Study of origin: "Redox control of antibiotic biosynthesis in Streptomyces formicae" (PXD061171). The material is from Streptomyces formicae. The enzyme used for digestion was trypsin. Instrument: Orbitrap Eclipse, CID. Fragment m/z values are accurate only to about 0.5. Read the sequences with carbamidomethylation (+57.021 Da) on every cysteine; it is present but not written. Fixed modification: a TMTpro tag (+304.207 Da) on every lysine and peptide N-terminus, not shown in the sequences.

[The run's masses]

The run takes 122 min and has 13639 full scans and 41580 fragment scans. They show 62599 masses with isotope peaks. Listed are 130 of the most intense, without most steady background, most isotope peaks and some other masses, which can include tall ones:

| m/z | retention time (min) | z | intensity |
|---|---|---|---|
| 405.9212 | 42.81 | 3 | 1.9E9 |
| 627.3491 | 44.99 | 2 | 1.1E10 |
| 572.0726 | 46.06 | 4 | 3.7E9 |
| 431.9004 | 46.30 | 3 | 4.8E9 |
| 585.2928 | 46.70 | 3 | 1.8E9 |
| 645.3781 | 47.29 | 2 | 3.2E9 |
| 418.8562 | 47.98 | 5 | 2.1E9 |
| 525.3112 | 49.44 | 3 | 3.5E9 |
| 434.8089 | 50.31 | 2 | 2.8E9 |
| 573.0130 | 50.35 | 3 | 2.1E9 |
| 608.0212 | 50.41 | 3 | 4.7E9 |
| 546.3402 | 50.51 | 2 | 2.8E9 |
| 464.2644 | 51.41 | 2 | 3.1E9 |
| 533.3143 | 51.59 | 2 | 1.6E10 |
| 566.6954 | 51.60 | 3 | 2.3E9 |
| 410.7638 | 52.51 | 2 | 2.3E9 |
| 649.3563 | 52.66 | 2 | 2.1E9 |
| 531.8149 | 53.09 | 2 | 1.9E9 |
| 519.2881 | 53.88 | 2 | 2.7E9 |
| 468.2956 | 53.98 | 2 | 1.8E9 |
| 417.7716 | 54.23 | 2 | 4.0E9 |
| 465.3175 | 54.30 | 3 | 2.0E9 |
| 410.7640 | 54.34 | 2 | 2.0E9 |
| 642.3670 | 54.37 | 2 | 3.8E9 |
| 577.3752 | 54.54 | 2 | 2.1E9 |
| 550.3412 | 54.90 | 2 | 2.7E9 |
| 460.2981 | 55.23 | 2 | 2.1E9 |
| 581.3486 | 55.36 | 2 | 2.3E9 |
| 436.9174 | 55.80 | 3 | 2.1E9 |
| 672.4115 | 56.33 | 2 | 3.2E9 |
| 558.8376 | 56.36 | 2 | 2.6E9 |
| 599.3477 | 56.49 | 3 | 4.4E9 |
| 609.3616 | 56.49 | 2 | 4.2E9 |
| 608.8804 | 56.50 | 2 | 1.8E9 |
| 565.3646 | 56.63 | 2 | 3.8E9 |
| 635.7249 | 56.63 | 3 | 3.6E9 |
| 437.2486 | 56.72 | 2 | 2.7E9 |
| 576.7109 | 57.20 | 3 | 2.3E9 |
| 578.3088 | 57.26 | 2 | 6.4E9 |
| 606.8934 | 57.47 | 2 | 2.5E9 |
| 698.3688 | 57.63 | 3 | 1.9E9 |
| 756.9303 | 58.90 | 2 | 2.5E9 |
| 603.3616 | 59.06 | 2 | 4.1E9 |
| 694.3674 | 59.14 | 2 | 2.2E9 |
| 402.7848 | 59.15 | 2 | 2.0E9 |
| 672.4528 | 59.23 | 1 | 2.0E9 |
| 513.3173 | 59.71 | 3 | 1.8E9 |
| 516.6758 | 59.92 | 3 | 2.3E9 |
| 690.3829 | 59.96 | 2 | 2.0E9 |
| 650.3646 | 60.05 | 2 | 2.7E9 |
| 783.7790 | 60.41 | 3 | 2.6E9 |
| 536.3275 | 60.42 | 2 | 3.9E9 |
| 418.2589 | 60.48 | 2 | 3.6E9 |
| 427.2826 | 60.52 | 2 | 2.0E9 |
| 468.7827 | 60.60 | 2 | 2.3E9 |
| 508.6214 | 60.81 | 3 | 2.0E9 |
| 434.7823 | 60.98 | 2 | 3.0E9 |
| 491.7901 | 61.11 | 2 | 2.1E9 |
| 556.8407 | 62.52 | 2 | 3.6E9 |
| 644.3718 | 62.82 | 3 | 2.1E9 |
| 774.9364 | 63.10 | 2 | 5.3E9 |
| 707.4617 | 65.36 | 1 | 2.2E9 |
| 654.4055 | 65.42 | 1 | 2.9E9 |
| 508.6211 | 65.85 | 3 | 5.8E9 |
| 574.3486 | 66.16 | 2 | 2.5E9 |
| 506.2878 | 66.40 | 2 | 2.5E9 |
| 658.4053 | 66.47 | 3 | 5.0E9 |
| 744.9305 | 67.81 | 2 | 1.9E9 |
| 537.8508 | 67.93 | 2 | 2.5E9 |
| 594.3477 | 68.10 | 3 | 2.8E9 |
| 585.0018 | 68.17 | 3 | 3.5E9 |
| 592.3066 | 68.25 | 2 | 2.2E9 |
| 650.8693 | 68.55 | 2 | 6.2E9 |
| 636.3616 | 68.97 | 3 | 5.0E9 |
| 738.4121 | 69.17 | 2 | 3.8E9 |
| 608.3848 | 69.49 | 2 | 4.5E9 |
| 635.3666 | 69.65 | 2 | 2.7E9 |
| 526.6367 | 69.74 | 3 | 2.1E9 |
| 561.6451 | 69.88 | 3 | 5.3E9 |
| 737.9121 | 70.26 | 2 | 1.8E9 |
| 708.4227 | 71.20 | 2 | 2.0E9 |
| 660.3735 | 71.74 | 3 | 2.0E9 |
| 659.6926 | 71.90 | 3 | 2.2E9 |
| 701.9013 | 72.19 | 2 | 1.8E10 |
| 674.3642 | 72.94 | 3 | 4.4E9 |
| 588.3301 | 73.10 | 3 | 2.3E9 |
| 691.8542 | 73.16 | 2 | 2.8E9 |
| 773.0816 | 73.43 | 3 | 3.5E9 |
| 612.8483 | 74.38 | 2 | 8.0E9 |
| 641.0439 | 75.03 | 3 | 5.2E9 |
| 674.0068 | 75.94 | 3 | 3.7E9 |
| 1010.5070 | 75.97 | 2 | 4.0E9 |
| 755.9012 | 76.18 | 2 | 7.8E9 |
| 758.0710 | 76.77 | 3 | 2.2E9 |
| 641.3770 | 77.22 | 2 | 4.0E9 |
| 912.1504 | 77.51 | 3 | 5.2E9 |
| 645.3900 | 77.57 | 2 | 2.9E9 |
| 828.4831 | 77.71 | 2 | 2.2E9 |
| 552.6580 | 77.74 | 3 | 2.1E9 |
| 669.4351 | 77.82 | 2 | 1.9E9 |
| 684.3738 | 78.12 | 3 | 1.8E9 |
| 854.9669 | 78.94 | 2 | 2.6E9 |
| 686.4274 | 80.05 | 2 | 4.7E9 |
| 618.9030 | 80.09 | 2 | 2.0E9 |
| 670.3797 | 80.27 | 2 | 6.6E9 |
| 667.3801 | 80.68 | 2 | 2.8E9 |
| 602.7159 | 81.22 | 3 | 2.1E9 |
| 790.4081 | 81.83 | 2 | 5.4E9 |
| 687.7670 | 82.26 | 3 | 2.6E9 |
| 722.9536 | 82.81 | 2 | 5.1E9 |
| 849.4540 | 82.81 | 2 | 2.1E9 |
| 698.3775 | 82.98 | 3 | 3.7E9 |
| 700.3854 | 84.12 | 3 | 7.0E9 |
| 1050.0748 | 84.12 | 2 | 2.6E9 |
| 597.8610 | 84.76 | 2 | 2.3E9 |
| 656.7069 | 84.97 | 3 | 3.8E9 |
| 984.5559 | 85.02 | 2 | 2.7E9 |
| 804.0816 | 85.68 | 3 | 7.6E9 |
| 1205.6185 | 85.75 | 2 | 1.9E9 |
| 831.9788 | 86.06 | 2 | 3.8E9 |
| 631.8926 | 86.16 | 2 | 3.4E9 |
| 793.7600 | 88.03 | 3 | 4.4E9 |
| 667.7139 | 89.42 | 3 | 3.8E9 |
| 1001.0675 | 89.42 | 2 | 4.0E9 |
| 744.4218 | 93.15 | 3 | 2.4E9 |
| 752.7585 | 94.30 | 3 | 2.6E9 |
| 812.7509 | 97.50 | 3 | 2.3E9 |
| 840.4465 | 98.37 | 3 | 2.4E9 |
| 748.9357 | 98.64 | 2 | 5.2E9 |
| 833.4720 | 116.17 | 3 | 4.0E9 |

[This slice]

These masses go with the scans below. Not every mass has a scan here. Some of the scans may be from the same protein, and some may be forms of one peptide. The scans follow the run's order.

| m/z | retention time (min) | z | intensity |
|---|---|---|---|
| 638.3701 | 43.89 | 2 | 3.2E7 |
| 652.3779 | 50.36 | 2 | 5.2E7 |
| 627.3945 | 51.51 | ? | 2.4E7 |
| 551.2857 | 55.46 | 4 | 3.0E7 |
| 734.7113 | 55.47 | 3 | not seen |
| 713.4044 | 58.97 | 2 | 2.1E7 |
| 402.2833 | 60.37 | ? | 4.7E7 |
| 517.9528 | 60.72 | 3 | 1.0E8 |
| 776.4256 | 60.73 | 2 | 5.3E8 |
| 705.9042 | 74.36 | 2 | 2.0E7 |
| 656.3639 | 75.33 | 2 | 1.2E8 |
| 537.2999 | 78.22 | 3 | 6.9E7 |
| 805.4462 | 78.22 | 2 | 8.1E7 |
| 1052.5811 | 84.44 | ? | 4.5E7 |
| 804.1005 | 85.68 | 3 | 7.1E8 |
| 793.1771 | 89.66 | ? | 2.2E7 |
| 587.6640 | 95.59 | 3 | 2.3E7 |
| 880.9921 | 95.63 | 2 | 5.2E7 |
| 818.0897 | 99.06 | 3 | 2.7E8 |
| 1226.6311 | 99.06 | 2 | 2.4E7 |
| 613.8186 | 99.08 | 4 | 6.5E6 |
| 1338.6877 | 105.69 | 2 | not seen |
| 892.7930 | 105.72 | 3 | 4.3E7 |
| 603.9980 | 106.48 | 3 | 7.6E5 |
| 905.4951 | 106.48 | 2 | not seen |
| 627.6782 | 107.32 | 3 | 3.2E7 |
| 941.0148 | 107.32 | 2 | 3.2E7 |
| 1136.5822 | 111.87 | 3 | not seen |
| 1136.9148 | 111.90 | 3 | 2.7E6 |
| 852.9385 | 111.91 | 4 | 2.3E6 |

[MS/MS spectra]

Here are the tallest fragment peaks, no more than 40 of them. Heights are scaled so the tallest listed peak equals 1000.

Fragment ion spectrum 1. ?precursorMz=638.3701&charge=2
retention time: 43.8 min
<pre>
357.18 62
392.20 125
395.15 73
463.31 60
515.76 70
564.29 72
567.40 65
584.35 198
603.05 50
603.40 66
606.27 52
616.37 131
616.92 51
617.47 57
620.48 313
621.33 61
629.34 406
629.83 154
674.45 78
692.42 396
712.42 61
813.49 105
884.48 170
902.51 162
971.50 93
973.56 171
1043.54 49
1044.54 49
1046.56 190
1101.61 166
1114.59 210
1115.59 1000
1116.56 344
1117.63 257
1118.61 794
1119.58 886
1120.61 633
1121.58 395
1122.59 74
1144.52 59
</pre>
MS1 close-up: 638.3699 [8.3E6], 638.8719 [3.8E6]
Ranking:
#1 SATQPLAGAR [0.99]
Identified fragments:
mz,ion
629.34,p-H2O++
692.42,b4+
584.35,y6+
973.56,b7+
884.48,y9+
1101.61,b9+
902.51,b6+
392.20,b1+
813.49,y8+
674.45,b4-H2O+
564.29,b3+
567.40,y6-NH3+
357.18,y4-NH3+
712.42,y7+
463.31,b2+

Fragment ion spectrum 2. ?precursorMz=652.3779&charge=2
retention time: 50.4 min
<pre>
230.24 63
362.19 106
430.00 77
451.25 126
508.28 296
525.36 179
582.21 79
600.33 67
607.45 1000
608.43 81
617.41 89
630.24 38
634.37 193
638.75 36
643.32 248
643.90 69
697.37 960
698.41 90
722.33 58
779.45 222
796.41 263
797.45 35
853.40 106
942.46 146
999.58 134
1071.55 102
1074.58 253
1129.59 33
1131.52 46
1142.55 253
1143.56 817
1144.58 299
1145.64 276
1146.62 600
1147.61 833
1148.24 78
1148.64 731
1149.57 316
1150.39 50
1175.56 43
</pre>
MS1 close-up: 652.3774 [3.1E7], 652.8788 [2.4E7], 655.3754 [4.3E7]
Ranking:
#1 GYGDVGK [0.99]
Identified fragments:
mz,ion
607.45,y3+
697.37,b4+
508.28,y2+
796.41,b5+
643.32,p-H2O++
779.45,y5+
525.36,b2+
942.46,y6+
451.25,y1+
853.40,b6+
362.19,b1+
698.41,b4+ isotope
608.43,y3+ isotope
582.21,b3+
722.33,y4+
797.45,b5+ isotope

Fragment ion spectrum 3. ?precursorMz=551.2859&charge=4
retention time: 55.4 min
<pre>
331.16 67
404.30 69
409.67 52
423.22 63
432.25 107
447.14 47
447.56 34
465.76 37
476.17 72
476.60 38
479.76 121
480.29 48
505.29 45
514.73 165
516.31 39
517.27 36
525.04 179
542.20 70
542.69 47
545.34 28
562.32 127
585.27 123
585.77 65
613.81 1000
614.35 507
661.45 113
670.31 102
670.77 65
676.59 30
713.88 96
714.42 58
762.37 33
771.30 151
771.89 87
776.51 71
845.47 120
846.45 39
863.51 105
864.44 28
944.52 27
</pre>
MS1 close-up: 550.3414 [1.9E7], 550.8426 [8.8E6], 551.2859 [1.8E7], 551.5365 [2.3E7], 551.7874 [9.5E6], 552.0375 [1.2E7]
Ranking:
#1 VTGVDSLGGYNHHALSDR [0.99]
Identified fragments:
mz,ion
613.81,y11++
514.73,y14+++
771.30,y14++
562.32,b3+
585.27,y10++
845.47,b6-H2O+
661.45,b4+
432.25,b6++
863.51,b6+
670.31,y12++
713.88,y13++
776.51,b5+
404.30,b1+
505.29,b2+
846.45,b6-H2O+ isotope
864.44,b6+ isotope

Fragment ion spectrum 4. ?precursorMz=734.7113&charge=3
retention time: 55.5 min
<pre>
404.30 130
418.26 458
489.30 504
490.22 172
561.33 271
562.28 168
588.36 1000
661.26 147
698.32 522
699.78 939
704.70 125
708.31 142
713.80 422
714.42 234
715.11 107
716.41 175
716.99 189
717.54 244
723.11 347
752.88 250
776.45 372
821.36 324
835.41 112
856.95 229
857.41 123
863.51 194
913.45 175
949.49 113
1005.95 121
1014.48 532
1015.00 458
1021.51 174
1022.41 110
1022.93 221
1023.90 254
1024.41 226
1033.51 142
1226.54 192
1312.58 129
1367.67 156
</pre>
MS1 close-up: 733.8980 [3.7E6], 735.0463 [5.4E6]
The same neutral mass as scan 3, at another charge and at about the same time. Recurring here: that scan's b1+, b5+, b6+ and y13++.
Ranking:
#1 VTGVDSLGGYNHHALSDR [0.99]
Identified fragments:
mz,ion
1014.48,b17++
698.32,y6+
418.26,y7++
713.80,y13++
776.45,b5+
821.36,b13++ or y15++
561.33,y5+
752.88,b12++
856.95,b14++
863.51,b6+
1226.54,y11+
913.45,b15++
490.22,y4+
1367.67,b11+
1033.51,b8+
404.30,b1+
949.49,y8+
835.41,y7+

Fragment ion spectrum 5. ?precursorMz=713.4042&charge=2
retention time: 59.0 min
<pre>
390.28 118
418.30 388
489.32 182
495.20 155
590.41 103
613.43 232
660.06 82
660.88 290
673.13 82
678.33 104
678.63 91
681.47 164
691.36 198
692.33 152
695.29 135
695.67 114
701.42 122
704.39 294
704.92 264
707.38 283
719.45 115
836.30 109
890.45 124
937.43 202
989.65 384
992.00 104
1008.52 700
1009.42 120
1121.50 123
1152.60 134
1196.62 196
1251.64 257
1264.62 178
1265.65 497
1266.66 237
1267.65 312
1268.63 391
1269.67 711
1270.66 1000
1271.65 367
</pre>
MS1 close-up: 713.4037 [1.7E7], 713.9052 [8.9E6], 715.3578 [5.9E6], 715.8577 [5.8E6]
Ranking:
#1 LATEGNVYVR [0.99]
Identified fragments:
mz,ion
1008.52,y9+
418.30,b1+
989.65,b7+
704.39,p-H2O++
707.38,y6+
1251.64,b9+
937.43,y8+
691.36,a4+
489.32,b2+
1152.60,b8+
890.45,b6+
701.42,b4-H2O+
1009.42,y9+ isotope
390.28,a1+
719.45,b4+
836.30,y7+
590.41,b3+

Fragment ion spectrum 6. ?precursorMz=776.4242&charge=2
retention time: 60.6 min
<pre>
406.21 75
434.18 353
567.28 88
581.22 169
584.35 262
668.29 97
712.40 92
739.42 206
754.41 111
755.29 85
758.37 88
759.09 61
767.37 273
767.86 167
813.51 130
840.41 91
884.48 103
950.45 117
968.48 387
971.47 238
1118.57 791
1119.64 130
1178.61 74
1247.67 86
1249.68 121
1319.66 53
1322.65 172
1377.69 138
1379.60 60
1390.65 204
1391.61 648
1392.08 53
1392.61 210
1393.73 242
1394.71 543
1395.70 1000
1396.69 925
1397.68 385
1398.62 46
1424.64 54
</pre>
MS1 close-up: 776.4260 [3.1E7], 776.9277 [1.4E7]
Compared with scan 1, this peptide measures about 276.11 Da heavier. The peaks in common include that scan's y6+, y7+, y8+ and y9+. Moved by the same mass: scan 1's b1+ to 668.29 (b3+ here), b2+ to 739.42 (b4+ here), b3+ to 840.41 (b5+ here), b4+ to 968.48 (b6+ here), b6+ to 1178.61 (b8+ here).
Ranking:
#1 EFSATQPLAGAR [0.99]
Identified fragments:
mz,ion
1118.57,y11+
968.48,b6+
434.18,b1+
767.37,p-H2O++
584.35,y6+
971.47,y10+
739.42,b4+
581.22,b2+
1377.69,b11+
1119.64,y11+ isotope
813.51,y8+
1249.68,b9+
950.45,b6-H2O+
884.48,y9+
668.29,b3+
712.40,y7+
840.41,b5+
567.28,y6-NH3+
406.21,a1+
1178.61,b8+

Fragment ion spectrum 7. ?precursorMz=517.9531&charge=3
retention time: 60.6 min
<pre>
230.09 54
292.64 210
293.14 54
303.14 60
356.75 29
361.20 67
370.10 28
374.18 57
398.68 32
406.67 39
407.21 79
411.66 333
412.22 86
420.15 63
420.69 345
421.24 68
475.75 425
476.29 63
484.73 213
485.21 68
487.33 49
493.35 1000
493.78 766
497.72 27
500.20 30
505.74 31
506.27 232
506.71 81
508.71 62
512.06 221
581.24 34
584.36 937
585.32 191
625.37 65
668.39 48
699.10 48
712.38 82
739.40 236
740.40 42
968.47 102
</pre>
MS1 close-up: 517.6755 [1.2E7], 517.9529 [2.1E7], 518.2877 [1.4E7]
Same neutral mass as scan 6, at another charge and at about the same time. The peaks in common include that scan's b2+, b3+, b4+, b6+, y6+ and y7+.
Ranking:
#1 EFSATQPLAGAR [0.99]
Identified fragments:
mz,ion
584.36,y6+
475.75,b6-H2O++
420.69,b5++
739.40,b4+
512.06,p-H2O+++
484.73,b6++
292.64,y6++
585.32,y6+ isotope
968.47,b6+
712.38,y7+
407.21,y8++
625.37,b9++
303.14,y3+
374.18,y4+
487.33,y5+
668.39,b3+
740.40,b4+ isotope
581.24,b2+
356.75,y7++

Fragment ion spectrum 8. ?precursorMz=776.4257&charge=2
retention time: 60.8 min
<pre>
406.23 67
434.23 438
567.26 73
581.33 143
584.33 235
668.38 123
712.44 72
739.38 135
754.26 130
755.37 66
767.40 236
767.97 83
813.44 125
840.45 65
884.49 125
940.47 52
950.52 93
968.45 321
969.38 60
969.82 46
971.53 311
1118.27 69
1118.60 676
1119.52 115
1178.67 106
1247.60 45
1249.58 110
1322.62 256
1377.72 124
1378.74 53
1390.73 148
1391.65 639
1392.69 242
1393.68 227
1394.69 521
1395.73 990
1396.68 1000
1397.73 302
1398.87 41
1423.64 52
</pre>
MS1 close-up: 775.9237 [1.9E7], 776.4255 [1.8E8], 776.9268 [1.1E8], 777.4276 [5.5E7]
The same neutral mass as scan 7, in a different charge state and at about the same time. Shared peaks include that scan's b2+, b3+, b4+, b6+, y6+ and y7+.
Ranking:
#1 EFSATQPLAGAR [0.99]
Identified fragments:
mz,ion
1118.60,y11+
434.23,b1+
968.45,b6+
971.53,y10+
767.40,p-H2O++
584.33,y6+
581.33,b2+
739.38,b4+
813.44,y8+
884.49,y9+
1377.72,b11+
668.38,b3+
1119.52,y11+ isotope
1249.58,b9+
1178.67,b8+
950.52,b6-H2O+
567.26,y6-NH3+
712.44,y7+
406.23,a1+
840.45,b5+
969.38,b6+ isotope
1378.74,b11+ isotope
940.47,a6+

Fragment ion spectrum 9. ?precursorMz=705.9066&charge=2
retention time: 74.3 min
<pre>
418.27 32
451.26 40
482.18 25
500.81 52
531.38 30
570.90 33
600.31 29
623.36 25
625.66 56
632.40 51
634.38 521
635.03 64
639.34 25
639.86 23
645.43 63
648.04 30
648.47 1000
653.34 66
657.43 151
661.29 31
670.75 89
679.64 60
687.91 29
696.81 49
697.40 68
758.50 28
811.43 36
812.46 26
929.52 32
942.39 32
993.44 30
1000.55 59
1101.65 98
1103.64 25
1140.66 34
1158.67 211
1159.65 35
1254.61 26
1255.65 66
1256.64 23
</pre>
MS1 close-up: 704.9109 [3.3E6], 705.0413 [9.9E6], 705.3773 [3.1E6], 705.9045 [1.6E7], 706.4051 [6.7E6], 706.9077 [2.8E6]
Ranking:
#1 LLNLGNATGHP [0.99]
Identified fragments:
mz,ion
648.47,b10++
1158.67,b9+
1101.65,b8+
653.34,y7+
645.43,b3+
1000.55,b7+
1159.65,b9+ isotope
1140.66,b9-H2O+
929.52,b6+
418.27,b1+
531.38,b2+
993.44,y10+
758.50,b4+
482.18,y5+

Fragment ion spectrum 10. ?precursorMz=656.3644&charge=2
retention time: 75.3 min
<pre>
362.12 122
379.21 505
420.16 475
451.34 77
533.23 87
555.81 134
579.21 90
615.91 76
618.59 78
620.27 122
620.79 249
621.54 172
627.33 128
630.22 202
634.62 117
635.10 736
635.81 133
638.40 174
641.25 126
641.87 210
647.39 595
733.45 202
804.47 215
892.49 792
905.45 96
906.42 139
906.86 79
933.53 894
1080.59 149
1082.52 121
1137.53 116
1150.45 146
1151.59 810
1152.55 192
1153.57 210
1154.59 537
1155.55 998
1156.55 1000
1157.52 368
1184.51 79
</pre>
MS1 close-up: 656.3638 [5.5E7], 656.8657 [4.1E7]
Ranking:
#1 DLSLAEFGR [0.99]
Identified fragments:
mz,ion
933.53,b6+
892.49,y8+
647.39,p-H2O++
379.21,y3+
420.16,b1+
804.47,b5+
733.45,b4+
1080.59,b7+
362.12,y3-NH3+
620.27,b3+
1137.53,b8+
579.21,y5+
533.23,b2+

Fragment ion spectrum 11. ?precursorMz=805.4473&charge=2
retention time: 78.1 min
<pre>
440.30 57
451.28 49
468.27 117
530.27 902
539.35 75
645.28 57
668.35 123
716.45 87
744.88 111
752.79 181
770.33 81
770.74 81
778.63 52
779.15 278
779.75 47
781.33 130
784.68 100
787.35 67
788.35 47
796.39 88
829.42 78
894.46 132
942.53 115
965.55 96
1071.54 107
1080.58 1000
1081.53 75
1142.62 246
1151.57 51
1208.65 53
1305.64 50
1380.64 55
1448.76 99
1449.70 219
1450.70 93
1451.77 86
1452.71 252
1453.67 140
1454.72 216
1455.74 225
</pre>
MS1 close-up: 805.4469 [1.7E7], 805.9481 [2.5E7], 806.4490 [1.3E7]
Ranking:
#1 YAELLADAGVQR [0.99]
Identified fragments:
mz,ion
1080.58,b7+
530.27,y5+
1142.62,y11+
894.46,b5+
781.33,b4+
668.35,b3+
468.27,b1+
942.53,y9+
1071.54,y10+
965.55,b6+
796.39,p-H2O++
716.45,y7+
829.42,y8+
1081.53,b7+ isotope
539.35,b2+
440.30,a1+
645.28,y6+
1208.65,b9+
1151.57,b8+

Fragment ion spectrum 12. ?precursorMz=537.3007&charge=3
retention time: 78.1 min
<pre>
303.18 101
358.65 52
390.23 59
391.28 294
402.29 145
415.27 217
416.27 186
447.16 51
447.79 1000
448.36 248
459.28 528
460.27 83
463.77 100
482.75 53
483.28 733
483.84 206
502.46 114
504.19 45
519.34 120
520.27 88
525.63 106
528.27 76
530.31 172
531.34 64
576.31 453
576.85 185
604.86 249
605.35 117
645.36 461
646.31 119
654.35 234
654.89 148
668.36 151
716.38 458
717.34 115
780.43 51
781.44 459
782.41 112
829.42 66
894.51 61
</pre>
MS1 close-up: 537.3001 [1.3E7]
Same neutral mass as scan 11, at another charge and at about the same time. Shared peaks include scan 11's b3+, b4+, b5+, y5+, y6+, y7+ and y8+.
Ranking:
#1 YAELLADAGVQR [0.99]
Identified fragments:
mz,ion
447.79,b5++
483.28,b6++
459.28,y4+
645.36,y6+
781.44,b4+
716.38,y7+
576.31,b8++
391.28,b4++
604.86,b9++
654.35,b10++
415.27,y8++
530.31,y5+
668.36,b3+
402.29,y3+
646.31,y6+ isotope
717.34,y7+ isotope
782.41,b4+ isotope
303.18,y2+
460.27,y4+ isotope
829.42,y8+
531.34,y5+ isotope
894.51,b5+
358.65,y7++

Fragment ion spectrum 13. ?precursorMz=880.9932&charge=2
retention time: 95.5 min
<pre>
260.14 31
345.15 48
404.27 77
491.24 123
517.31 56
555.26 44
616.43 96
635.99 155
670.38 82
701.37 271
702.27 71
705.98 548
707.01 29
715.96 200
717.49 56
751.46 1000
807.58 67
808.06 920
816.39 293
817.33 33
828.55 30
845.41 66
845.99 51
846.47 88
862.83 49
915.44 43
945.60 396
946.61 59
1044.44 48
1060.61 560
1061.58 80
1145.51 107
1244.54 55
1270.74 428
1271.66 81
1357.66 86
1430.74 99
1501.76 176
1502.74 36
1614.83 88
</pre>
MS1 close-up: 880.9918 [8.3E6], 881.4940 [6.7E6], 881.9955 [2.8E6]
Ranking:
#1 VIVTEVDPICALQ [0.99]
Identified fragments:
mz,ion
1060.61,b7+
1270.74,b9+
945.60,b6+
816.39,y7+
701.37,y6+
1501.76,b11+
491.24,y4+
1145.51,y10+
1430.74,b10+
616.43,b3+
846.47,b5+
1614.83,b12+
1357.66,y12+
1271.66,b9+ isotope
1061.58,b7+ isotope
404.27,b1+
702.27,y6+ isotope
946.61,b6+ isotope
517.31,b2+
717.49,b4+
1244.54,y11+
1044.44,y9+
915.44,y8+
1502.74,b11+ isotope
817.33,y7+ isotope
260.14,y2+
828.55,b5-H2O+

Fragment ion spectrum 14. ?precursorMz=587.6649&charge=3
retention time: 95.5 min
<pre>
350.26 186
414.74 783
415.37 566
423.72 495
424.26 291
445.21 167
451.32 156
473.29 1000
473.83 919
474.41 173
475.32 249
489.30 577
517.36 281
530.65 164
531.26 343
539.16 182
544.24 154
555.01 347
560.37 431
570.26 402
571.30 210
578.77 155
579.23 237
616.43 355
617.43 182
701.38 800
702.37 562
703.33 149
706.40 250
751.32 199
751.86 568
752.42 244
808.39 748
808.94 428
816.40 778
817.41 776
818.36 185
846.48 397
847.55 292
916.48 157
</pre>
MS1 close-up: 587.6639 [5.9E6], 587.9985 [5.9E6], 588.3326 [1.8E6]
Same neutral mass as scan 13, in a different charge state and at about the same time. Shared peaks include scan 13's b2+, b3+, b5+, y6+ and y7+.
Ranking:
#1 VIVTEVDPICALQ [0.90]
Identified fragments:
mz,ion
473.29,b6++
701.38,y6+
816.40,y7+
808.39,b12++
489.30,a2+
751.86,b11++
846.48,b5+
616.43,b3+
531.26,b7++
517.36,b2+
579.23,b8++
617.43,b3+ isotope

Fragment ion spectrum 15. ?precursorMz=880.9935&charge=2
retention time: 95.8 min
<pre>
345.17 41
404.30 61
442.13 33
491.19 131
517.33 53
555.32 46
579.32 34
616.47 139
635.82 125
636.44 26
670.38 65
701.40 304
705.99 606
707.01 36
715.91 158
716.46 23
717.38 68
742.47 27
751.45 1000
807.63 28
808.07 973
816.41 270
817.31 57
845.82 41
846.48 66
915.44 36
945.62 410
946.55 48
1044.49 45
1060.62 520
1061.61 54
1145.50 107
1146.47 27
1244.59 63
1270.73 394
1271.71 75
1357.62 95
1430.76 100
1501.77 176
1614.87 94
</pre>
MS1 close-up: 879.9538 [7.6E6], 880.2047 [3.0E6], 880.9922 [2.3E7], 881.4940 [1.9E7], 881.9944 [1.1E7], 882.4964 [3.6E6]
The same neutral mass as scan 14, at another charge and at about the same time. The peaks in common include scan 14's b2+, b3+, b5+, y6+ and y7+.
Ranking:
#1 VIVTEVDPICALQ [0.99]
Identified fragments:
mz,ion
1060.62,b7+
945.62,b6+
1270.73,b9+
701.40,y6+
816.41,y7+
1501.77,b11+
616.47,b3+
491.19,y4+
1145.50,y10+
1430.76,b10+
1357.62,y12+
1614.87,b12+
1271.71,b9+ isotope
717.38,b4+
846.48,b5+
1244.59,y11+
404.30,b1+
817.31,y7+ isotope
1061.61,b7+ isotope
517.33,b2+
946.55,b6+ isotope
1044.49,y9+
915.44,y8+
1146.47,y10+ isotope

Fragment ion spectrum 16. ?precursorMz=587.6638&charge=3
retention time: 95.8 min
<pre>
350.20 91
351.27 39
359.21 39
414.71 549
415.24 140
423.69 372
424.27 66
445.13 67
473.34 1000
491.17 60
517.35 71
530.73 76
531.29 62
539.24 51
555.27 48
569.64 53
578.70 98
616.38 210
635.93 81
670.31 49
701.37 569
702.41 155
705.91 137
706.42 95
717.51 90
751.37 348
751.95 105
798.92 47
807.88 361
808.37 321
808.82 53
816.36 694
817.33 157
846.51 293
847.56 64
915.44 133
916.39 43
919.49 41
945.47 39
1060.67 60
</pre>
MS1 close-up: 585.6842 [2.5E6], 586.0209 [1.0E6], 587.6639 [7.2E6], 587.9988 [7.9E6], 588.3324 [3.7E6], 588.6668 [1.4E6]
Same neutral mass as scan 13, in a different charge state and at about the same time. The peaks in common include scan 13's b4+, b5+, b6+, b7+, y4+, y6+, y7+ and y8+.
Ranking:
#1 VIVTEVDPICALQ [0.99]
Identified fragments:
mz,ion
473.34,b6++
816.36,y7+
701.37,y6+
807.88,b12++
751.37,b11++
846.51,b5+
616.38,b3+
817.33,y7+ isotope
702.41,y6+ isotope
915.44,y8+
717.51,b4+
635.93,b9++
530.73,b7++
517.35,b2+
847.56,b5+ isotope
1060.67,b7+
491.17,y4+
670.31,y12-H2O++
798.92,b12-H2O++
916.39,y8+ isotope
945.47,b6+

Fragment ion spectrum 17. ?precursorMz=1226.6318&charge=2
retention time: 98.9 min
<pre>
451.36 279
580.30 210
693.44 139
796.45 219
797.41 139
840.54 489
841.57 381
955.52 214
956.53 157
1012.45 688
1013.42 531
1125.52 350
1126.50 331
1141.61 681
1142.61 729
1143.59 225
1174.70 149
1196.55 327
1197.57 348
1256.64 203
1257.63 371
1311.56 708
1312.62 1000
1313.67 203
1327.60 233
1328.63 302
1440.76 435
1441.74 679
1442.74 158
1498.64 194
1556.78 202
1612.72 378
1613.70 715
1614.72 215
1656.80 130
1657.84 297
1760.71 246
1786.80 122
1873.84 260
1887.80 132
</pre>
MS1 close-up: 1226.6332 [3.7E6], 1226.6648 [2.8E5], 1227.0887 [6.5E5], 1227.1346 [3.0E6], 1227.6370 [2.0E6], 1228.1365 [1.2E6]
Ranking:
#1 NFTETDLADWDFLEK [0.99]
Identified fragments:
mz,ion
1311.56,b9+
1012.45,b6+
1141.61,y6+
1013.42,b6+ isotope
840.54,y4+
1440.76,y9+
1612.72,b11+
1125.52,b7+
1196.55,b8+
451.36,y1+
1327.60,y8+
796.45,b4+
955.52,y5+
580.30,y2+
1256.64,y7+
956.53,y5+ isotope
693.44,y3+
797.41,b4+ isotope
1656.80,y11+

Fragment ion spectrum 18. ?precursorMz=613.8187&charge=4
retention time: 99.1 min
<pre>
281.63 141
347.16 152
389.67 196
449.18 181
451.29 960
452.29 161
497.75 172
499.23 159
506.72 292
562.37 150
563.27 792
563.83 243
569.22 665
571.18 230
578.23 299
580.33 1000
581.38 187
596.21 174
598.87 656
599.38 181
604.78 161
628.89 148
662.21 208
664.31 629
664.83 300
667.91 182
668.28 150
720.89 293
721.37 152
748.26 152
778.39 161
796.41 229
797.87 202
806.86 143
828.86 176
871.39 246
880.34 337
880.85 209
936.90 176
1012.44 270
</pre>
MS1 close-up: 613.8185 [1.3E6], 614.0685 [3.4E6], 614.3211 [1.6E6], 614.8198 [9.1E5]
The same neutral mass as scan 17, at another charge and at about the same time. Recurring here: that scan's b4+, b6+, y1+ and y2+.
Ranking:
#1 NFTETDLADWDFLEK [0.99]
Identified fragments:
mz,ion
580.33,y2+
451.29,y1+
563.27,b7++
598.87,b8++
664.31,y8++
880.34,b12++
720.89,y9++
1012.44,b6+
871.39,b12-H2O++
796.41,b4+
797.87,b11-H2O++
581.38,y2+ isotope
936.90,b13++
828.86,y11++
778.39,y10++ or b4-H2O+
452.29,y1+ isotope
347.16,y3++
562.37,y2-H2O+
628.89,y7++
806.86,b11++

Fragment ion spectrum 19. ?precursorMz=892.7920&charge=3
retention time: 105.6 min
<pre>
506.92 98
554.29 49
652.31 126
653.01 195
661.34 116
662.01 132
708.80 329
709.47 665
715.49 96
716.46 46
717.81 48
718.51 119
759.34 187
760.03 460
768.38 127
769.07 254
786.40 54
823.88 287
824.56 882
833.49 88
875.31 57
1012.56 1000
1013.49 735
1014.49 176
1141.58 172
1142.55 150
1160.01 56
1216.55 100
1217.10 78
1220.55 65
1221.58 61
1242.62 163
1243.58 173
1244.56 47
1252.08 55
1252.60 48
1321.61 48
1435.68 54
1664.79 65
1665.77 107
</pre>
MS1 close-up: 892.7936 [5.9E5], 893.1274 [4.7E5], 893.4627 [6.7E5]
Ranking:
#1 FSFFNCLTLTEPEAGADLLAR [0.90]
Identified fragments:
mz,ion
1012.56,y10+
1013.49,y10+ isotope
823.88,b11-H2O++
759.34,b10-H2O++
1141.58,y11+
1242.62,y12+
1142.55,y11+ isotope
768.38,b10++ or y8-H2O+
661.34,b8++
1216.55,b19++
506.92,y10++
715.49,y7+
833.49,b4+
1664.79,b11+
1220.55,b7+
1221.58,b7+ isotope
786.40,y8+
554.29,b6++
717.81,b9++
1321.61,b8+
716.46,y7+ isotope

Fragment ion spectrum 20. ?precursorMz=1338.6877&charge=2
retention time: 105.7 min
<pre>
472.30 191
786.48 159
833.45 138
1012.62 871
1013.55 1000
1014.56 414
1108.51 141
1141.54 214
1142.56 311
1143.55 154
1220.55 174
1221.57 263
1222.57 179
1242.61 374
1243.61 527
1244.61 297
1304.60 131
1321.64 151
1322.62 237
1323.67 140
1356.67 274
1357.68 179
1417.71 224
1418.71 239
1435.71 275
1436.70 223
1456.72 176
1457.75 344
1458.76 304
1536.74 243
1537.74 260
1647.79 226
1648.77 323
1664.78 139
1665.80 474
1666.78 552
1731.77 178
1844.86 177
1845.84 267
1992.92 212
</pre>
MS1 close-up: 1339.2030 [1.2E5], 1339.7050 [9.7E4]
Same neutral mass as scan 19, at another charge and at about the same time. Recurring here: scan 19's b4+, b7+, b8+, b11+, y8+, y10+, y11+ and y12+.
Ranking:
#1 FSFFNCLTLTEPEAGADLLAR [0.90]
Identified fragments:
mz,ion
1012.62,y10+
1242.61,y12+
1418.71,b9-NH3+ isotope
1647.79,b11-NH3+
1417.71,b9-NH3+
1141.54,y11+
472.30,y4+
1456.72,y14+
1220.55,b7+
786.48,y8+
1321.64,b8+
1664.78,b11+
833.45,b4+
1304.60,b8-NH3+

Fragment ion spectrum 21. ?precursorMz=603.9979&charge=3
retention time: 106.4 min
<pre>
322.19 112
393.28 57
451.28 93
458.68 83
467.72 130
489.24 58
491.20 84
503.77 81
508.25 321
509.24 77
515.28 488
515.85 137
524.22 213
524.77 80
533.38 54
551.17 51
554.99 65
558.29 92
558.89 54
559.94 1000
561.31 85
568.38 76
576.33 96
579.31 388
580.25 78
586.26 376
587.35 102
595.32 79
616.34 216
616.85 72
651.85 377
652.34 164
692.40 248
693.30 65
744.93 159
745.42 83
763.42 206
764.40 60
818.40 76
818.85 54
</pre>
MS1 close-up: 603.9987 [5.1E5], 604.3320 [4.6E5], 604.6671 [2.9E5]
Ranking:
#1 AAEAWTLALADAFR [0.99]
Identified fragments:
mz,ion
559.94,b8++
515.28,b7-H2O++
579.31,y5+
651.85,b10++
508.25,y4+
692.40,y6+
616.34,b9++
524.22,b7++
763.42,y7+
744.93,b12++
322.19,y2+
576.33,b3+
558.29,b3-H2O+
561.31,y5-H2O+
491.20,y4-NH3+
580.25,y5+ isotope
509.24,y4+ isotope
818.40,b13++
693.30,y6+ isotope
764.40,y7+ isotope
489.24,y9++
393.28,y3+

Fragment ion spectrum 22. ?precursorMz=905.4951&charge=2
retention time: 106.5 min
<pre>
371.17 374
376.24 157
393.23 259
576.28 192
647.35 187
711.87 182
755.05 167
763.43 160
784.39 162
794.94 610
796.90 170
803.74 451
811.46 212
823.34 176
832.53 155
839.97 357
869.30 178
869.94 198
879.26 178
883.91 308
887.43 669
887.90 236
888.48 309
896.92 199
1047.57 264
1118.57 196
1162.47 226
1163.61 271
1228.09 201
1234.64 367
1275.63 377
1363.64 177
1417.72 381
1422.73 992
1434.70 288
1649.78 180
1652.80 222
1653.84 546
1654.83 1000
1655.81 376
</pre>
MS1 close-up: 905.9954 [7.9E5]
Same neutral mass as scan 21, in a different charge state and at about the same time. Recurring here: scan 21's b3+, y3+ and y7+.
Ranking:
#1 AAEAWTLALADAFR [0.99]
Identified fragments:
mz,ion
1417.72,b11+
1234.64,y11+
1434.70,y13+
1163.61,y10+
1047.57,b7+
393.23,y3+
1118.57,b8+
576.28,b3+
647.35,b4+
1363.64,y12+
763.43,y7+
376.24,b1+

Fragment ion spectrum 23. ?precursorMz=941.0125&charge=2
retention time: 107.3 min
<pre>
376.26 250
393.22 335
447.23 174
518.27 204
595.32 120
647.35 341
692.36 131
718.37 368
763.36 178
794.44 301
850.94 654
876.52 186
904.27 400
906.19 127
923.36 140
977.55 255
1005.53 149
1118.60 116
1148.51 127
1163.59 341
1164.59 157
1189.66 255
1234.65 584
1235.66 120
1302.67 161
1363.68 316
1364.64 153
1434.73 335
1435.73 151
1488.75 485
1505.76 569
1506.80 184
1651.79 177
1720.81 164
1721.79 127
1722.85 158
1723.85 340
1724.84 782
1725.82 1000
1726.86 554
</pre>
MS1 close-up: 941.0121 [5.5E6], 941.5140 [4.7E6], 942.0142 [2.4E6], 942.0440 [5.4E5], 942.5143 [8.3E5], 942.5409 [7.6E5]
Relative to scan 22, this peptide measures about 71.03 Da heavier. The peaks in common include that scan's b1+, y3+, y7+, y10+, y11+, y12+ and y13+. Shifted by that mass: that scan's b3+ to 647.35 (b4+ here), b4+ to 718.37 (b5+ here), b7+ to 1118.60 (b8+ here), b8+ to 1189.66 (b9+ here), b11+ to 1488.75 (b12+ here).
Ranking:
#1 AAAEAWTLALADAFR [0.99]
Identified fragments:
mz,ion
1234.65,y11+
1505.76,y14+
1488.75,b12+
904.27,b6+
718.37,b5+
647.35,b4+
1163.59,y10+
393.22,y3+
1434.73,y13+
1363.68,y12+
977.55,y9+
1189.66,b9+
376.26,b1+
518.27,b3+
876.52,y8+
1506.80,y14+ isotope
763.36,y7+
447.23,b2+
1302.67,b10+
1164.59,y10+ isotope
1364.64,y12+ isotope
1435.73,y13+ isotope
1005.53,b7+
692.36,y6+
1235.66,y11+ isotope
1118.60,b8+

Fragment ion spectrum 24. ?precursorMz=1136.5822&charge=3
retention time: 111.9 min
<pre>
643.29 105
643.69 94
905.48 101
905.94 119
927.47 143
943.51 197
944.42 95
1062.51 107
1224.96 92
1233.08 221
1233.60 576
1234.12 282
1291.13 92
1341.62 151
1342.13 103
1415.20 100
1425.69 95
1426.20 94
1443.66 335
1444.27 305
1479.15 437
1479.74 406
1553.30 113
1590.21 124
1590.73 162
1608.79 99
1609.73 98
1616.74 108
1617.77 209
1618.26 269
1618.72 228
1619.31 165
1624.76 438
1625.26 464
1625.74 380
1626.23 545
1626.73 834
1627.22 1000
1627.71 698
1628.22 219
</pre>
Ranking:
#1 FAGFTDVNELAEAIAGVWERPAAEVNGNR [0.90]
Identified fragments:
mz,ion
1233.60,y23++
1479.15,y28++
1443.66,y27++
1617.77,b28++
943.51,b6+
1341.62,y25++
927.47,y9+
905.94,y17++
1062.51,y20++
944.42,b6+ isotope
1425.69,b24++
1291.13,y24++

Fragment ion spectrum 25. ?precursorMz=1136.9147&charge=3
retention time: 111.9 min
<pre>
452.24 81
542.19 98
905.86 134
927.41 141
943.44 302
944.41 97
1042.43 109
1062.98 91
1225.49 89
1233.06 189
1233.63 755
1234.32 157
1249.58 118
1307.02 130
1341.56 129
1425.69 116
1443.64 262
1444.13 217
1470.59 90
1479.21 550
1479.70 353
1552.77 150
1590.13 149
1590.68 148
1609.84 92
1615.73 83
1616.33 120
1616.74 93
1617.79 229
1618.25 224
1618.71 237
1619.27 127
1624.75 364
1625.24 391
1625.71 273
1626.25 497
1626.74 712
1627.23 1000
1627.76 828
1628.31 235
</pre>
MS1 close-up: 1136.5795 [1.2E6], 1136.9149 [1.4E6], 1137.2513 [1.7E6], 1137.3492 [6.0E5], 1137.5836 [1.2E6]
Ranking:
#1 FAGFTDVNELAEAIAGVWERPAAEVNGNR selected as M+1 [0.40]
#2 FAGFTDVNELAEAIAGVWERPAAEVN(deam)GNR [0.20]
#3 FAGFTDVN(deam)ELAEAIAGVWERPAAEVNGNR [0.20]
#4 FAGFTDVNELAEAIAGVWERPAAEVNGN(deam)R [0.05]
Deamidation and a 13C precursor both add about 1 Da.
Identified fragments for the leading candidate:
mz,ion
1233.63,y23++
1479.21,y28++
1479.70,y13-H2O+
943.44,b6+
1443.64,y27++
1617.79,b28++
927.41,y9+
905.86,y17++
1341.56,y25++
1425.69,b24++
1042.43,b7+
542.19,y5-NH3+ or y10++
944.41,b6+ isotope
452.24,b1+

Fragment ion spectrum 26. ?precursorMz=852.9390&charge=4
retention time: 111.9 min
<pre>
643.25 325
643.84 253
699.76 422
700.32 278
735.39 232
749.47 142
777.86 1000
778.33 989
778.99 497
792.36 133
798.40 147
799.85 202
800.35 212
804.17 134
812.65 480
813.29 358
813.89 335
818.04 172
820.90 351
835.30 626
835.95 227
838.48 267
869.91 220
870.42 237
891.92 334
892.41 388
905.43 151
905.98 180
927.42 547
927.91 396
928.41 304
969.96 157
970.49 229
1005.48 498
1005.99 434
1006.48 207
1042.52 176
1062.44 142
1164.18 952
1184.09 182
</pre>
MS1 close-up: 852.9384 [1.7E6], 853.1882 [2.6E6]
Ranking:
#1 FAGFTDVNELAEAIAGVWERPAAEVNGNR selected as M+1 [0.70]
#2 FAGFTDVNELAEAIAGVWERPAAEVN(deam)GNR [0.10]
#3 FAGFTDVN(deam)ELAEAIAGVWERPAAEVNGNR [0.05]
Deamidation and a 13C precursor both add about 1 Da.
Identified fragments for the leading candidate:
mz,ion
777.86,y14++
927.42,y9+
1005.48,y19++ or b17++
927.91,b15++
892.41,b14++
813.29,y15++
870.42,y16++
970.49,y18++
1184.09,y22++
1042.52,b7+
905.43,y17++
1062.44,y20++
749.47,y13++

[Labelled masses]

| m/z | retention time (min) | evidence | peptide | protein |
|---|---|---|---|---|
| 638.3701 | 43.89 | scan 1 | SATQPLAGAR | ahcY |
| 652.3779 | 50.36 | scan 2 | GYGDVGK | ahcY |
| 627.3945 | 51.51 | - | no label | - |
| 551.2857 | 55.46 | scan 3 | VTGVDSLGGYNHHALSDR | murA |
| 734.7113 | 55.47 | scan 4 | VTGVDSLGGYNHHALSDR | murA |
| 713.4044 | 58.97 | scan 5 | LATEGNVYVR | murA |
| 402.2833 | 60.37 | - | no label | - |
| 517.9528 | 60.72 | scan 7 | EFSATQPLAGAR | ahcY |
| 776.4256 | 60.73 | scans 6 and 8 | EFSATQPLAGAR | ahcY |
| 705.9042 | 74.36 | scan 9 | LLNLGNATGHP | ahcY |
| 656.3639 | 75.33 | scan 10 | DLSLAEFGR | ahcY |
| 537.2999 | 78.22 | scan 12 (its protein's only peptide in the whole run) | YAELLADAGVQR | rsmG (rests on one peptide) |
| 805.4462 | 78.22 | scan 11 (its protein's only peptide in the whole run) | YAELLADAGVQR | rsmG (rests on one peptide) |
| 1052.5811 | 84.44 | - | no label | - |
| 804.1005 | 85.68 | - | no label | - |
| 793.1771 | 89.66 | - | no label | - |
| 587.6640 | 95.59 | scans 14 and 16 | VIVTEVDPICALQ | ahcY |
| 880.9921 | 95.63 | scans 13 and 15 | VIVTEVDPICALQ | ahcY |
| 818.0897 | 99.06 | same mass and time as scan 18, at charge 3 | NFTETDLADWDFLEK | L-fuco-beta-pyranose dehydrogenase (A0A291Q2T6) |
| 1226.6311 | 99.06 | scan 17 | NFTETDLADWDFLEK | L-fuco-beta-pyranose dehydrogenase (A0A291Q2T6) |
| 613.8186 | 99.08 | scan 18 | NFTETDLADWDFLEK | L-fuco-beta-pyranose dehydrogenase (A0A291Q2T6) |
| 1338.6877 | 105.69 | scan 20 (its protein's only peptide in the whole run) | FSFFNCLTLTEPEAGADLLAR | Acetyltransferase, GNAT family (A0A291QIQ7) (rests on one peptide) |
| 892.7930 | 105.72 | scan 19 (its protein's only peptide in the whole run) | FSFFNCLTLTEPEAGADLLAR | Acetyltransferase, GNAT family (A0A291QIQ7) (rests on one peptide) |
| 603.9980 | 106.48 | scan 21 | AAEAWTLALADAFR | L-fuco-beta-pyranose dehydrogenase (A0A291Q2T6) |
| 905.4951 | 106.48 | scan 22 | AAEAWTLALADAFR | L-fuco-beta-pyranose dehydrogenase (A0A291Q2T6) |
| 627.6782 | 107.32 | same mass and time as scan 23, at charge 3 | AAAEAWTLALADAFR | L-fuco-beta-pyranose dehydrogenase (A0A291Q2T6) |
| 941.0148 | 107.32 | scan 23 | AAAEAWTLALADAFR | L-fuco-beta-pyranose dehydrogenase (A0A291Q2T6) |
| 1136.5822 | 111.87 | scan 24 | FAGFTDVNELAEAIAGVWERPAAEVNGNR | L-fuco-beta-pyranose dehydrogenase (A0A291Q2T6) |
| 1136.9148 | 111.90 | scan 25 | FAGFTDVNELAEAIAGVWERPAAEVNGNR selected as M+1 (uncertain) | L-fuco-beta-pyranose dehydrogenase (A0A291Q2T6) |
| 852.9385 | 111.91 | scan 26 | FAGFTDVNELAEAIAGVWERPAAEVNGNR selected as M+1 (uncertain) | L-fuco-beta-pyranose dehydrogenase (A0A291Q2T6) |

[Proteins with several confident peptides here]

- Scans 1, 2, 6, 7, 8, 9, 10, 13, 14, 15 and 16: 6 peptides of Adenosylhomocysteinase (ahcY, A0A291Q9P7). These scans cover residues 13-21, 40-51, 271-277, 290-302 and 396-406 of its 484 residues.
- Scans 3, 4 and 5: 2 peptides of UDP-N-acetylglucosamine 1-carboxyvinyltransferase (murA, A0A291Q9L6). These scans cover residues 224-241 and 252-261 of its 446 residues.
- Scans 17, 18, 21, 22, 23, 24, 25 and 26: 4 peptides of L-fuco-beta-pyranose dehydrogenase (KY5_0904c, A0A291Q2T6). These scans cover residues 101-115, 163-177 and 211-239 of its 246 residues.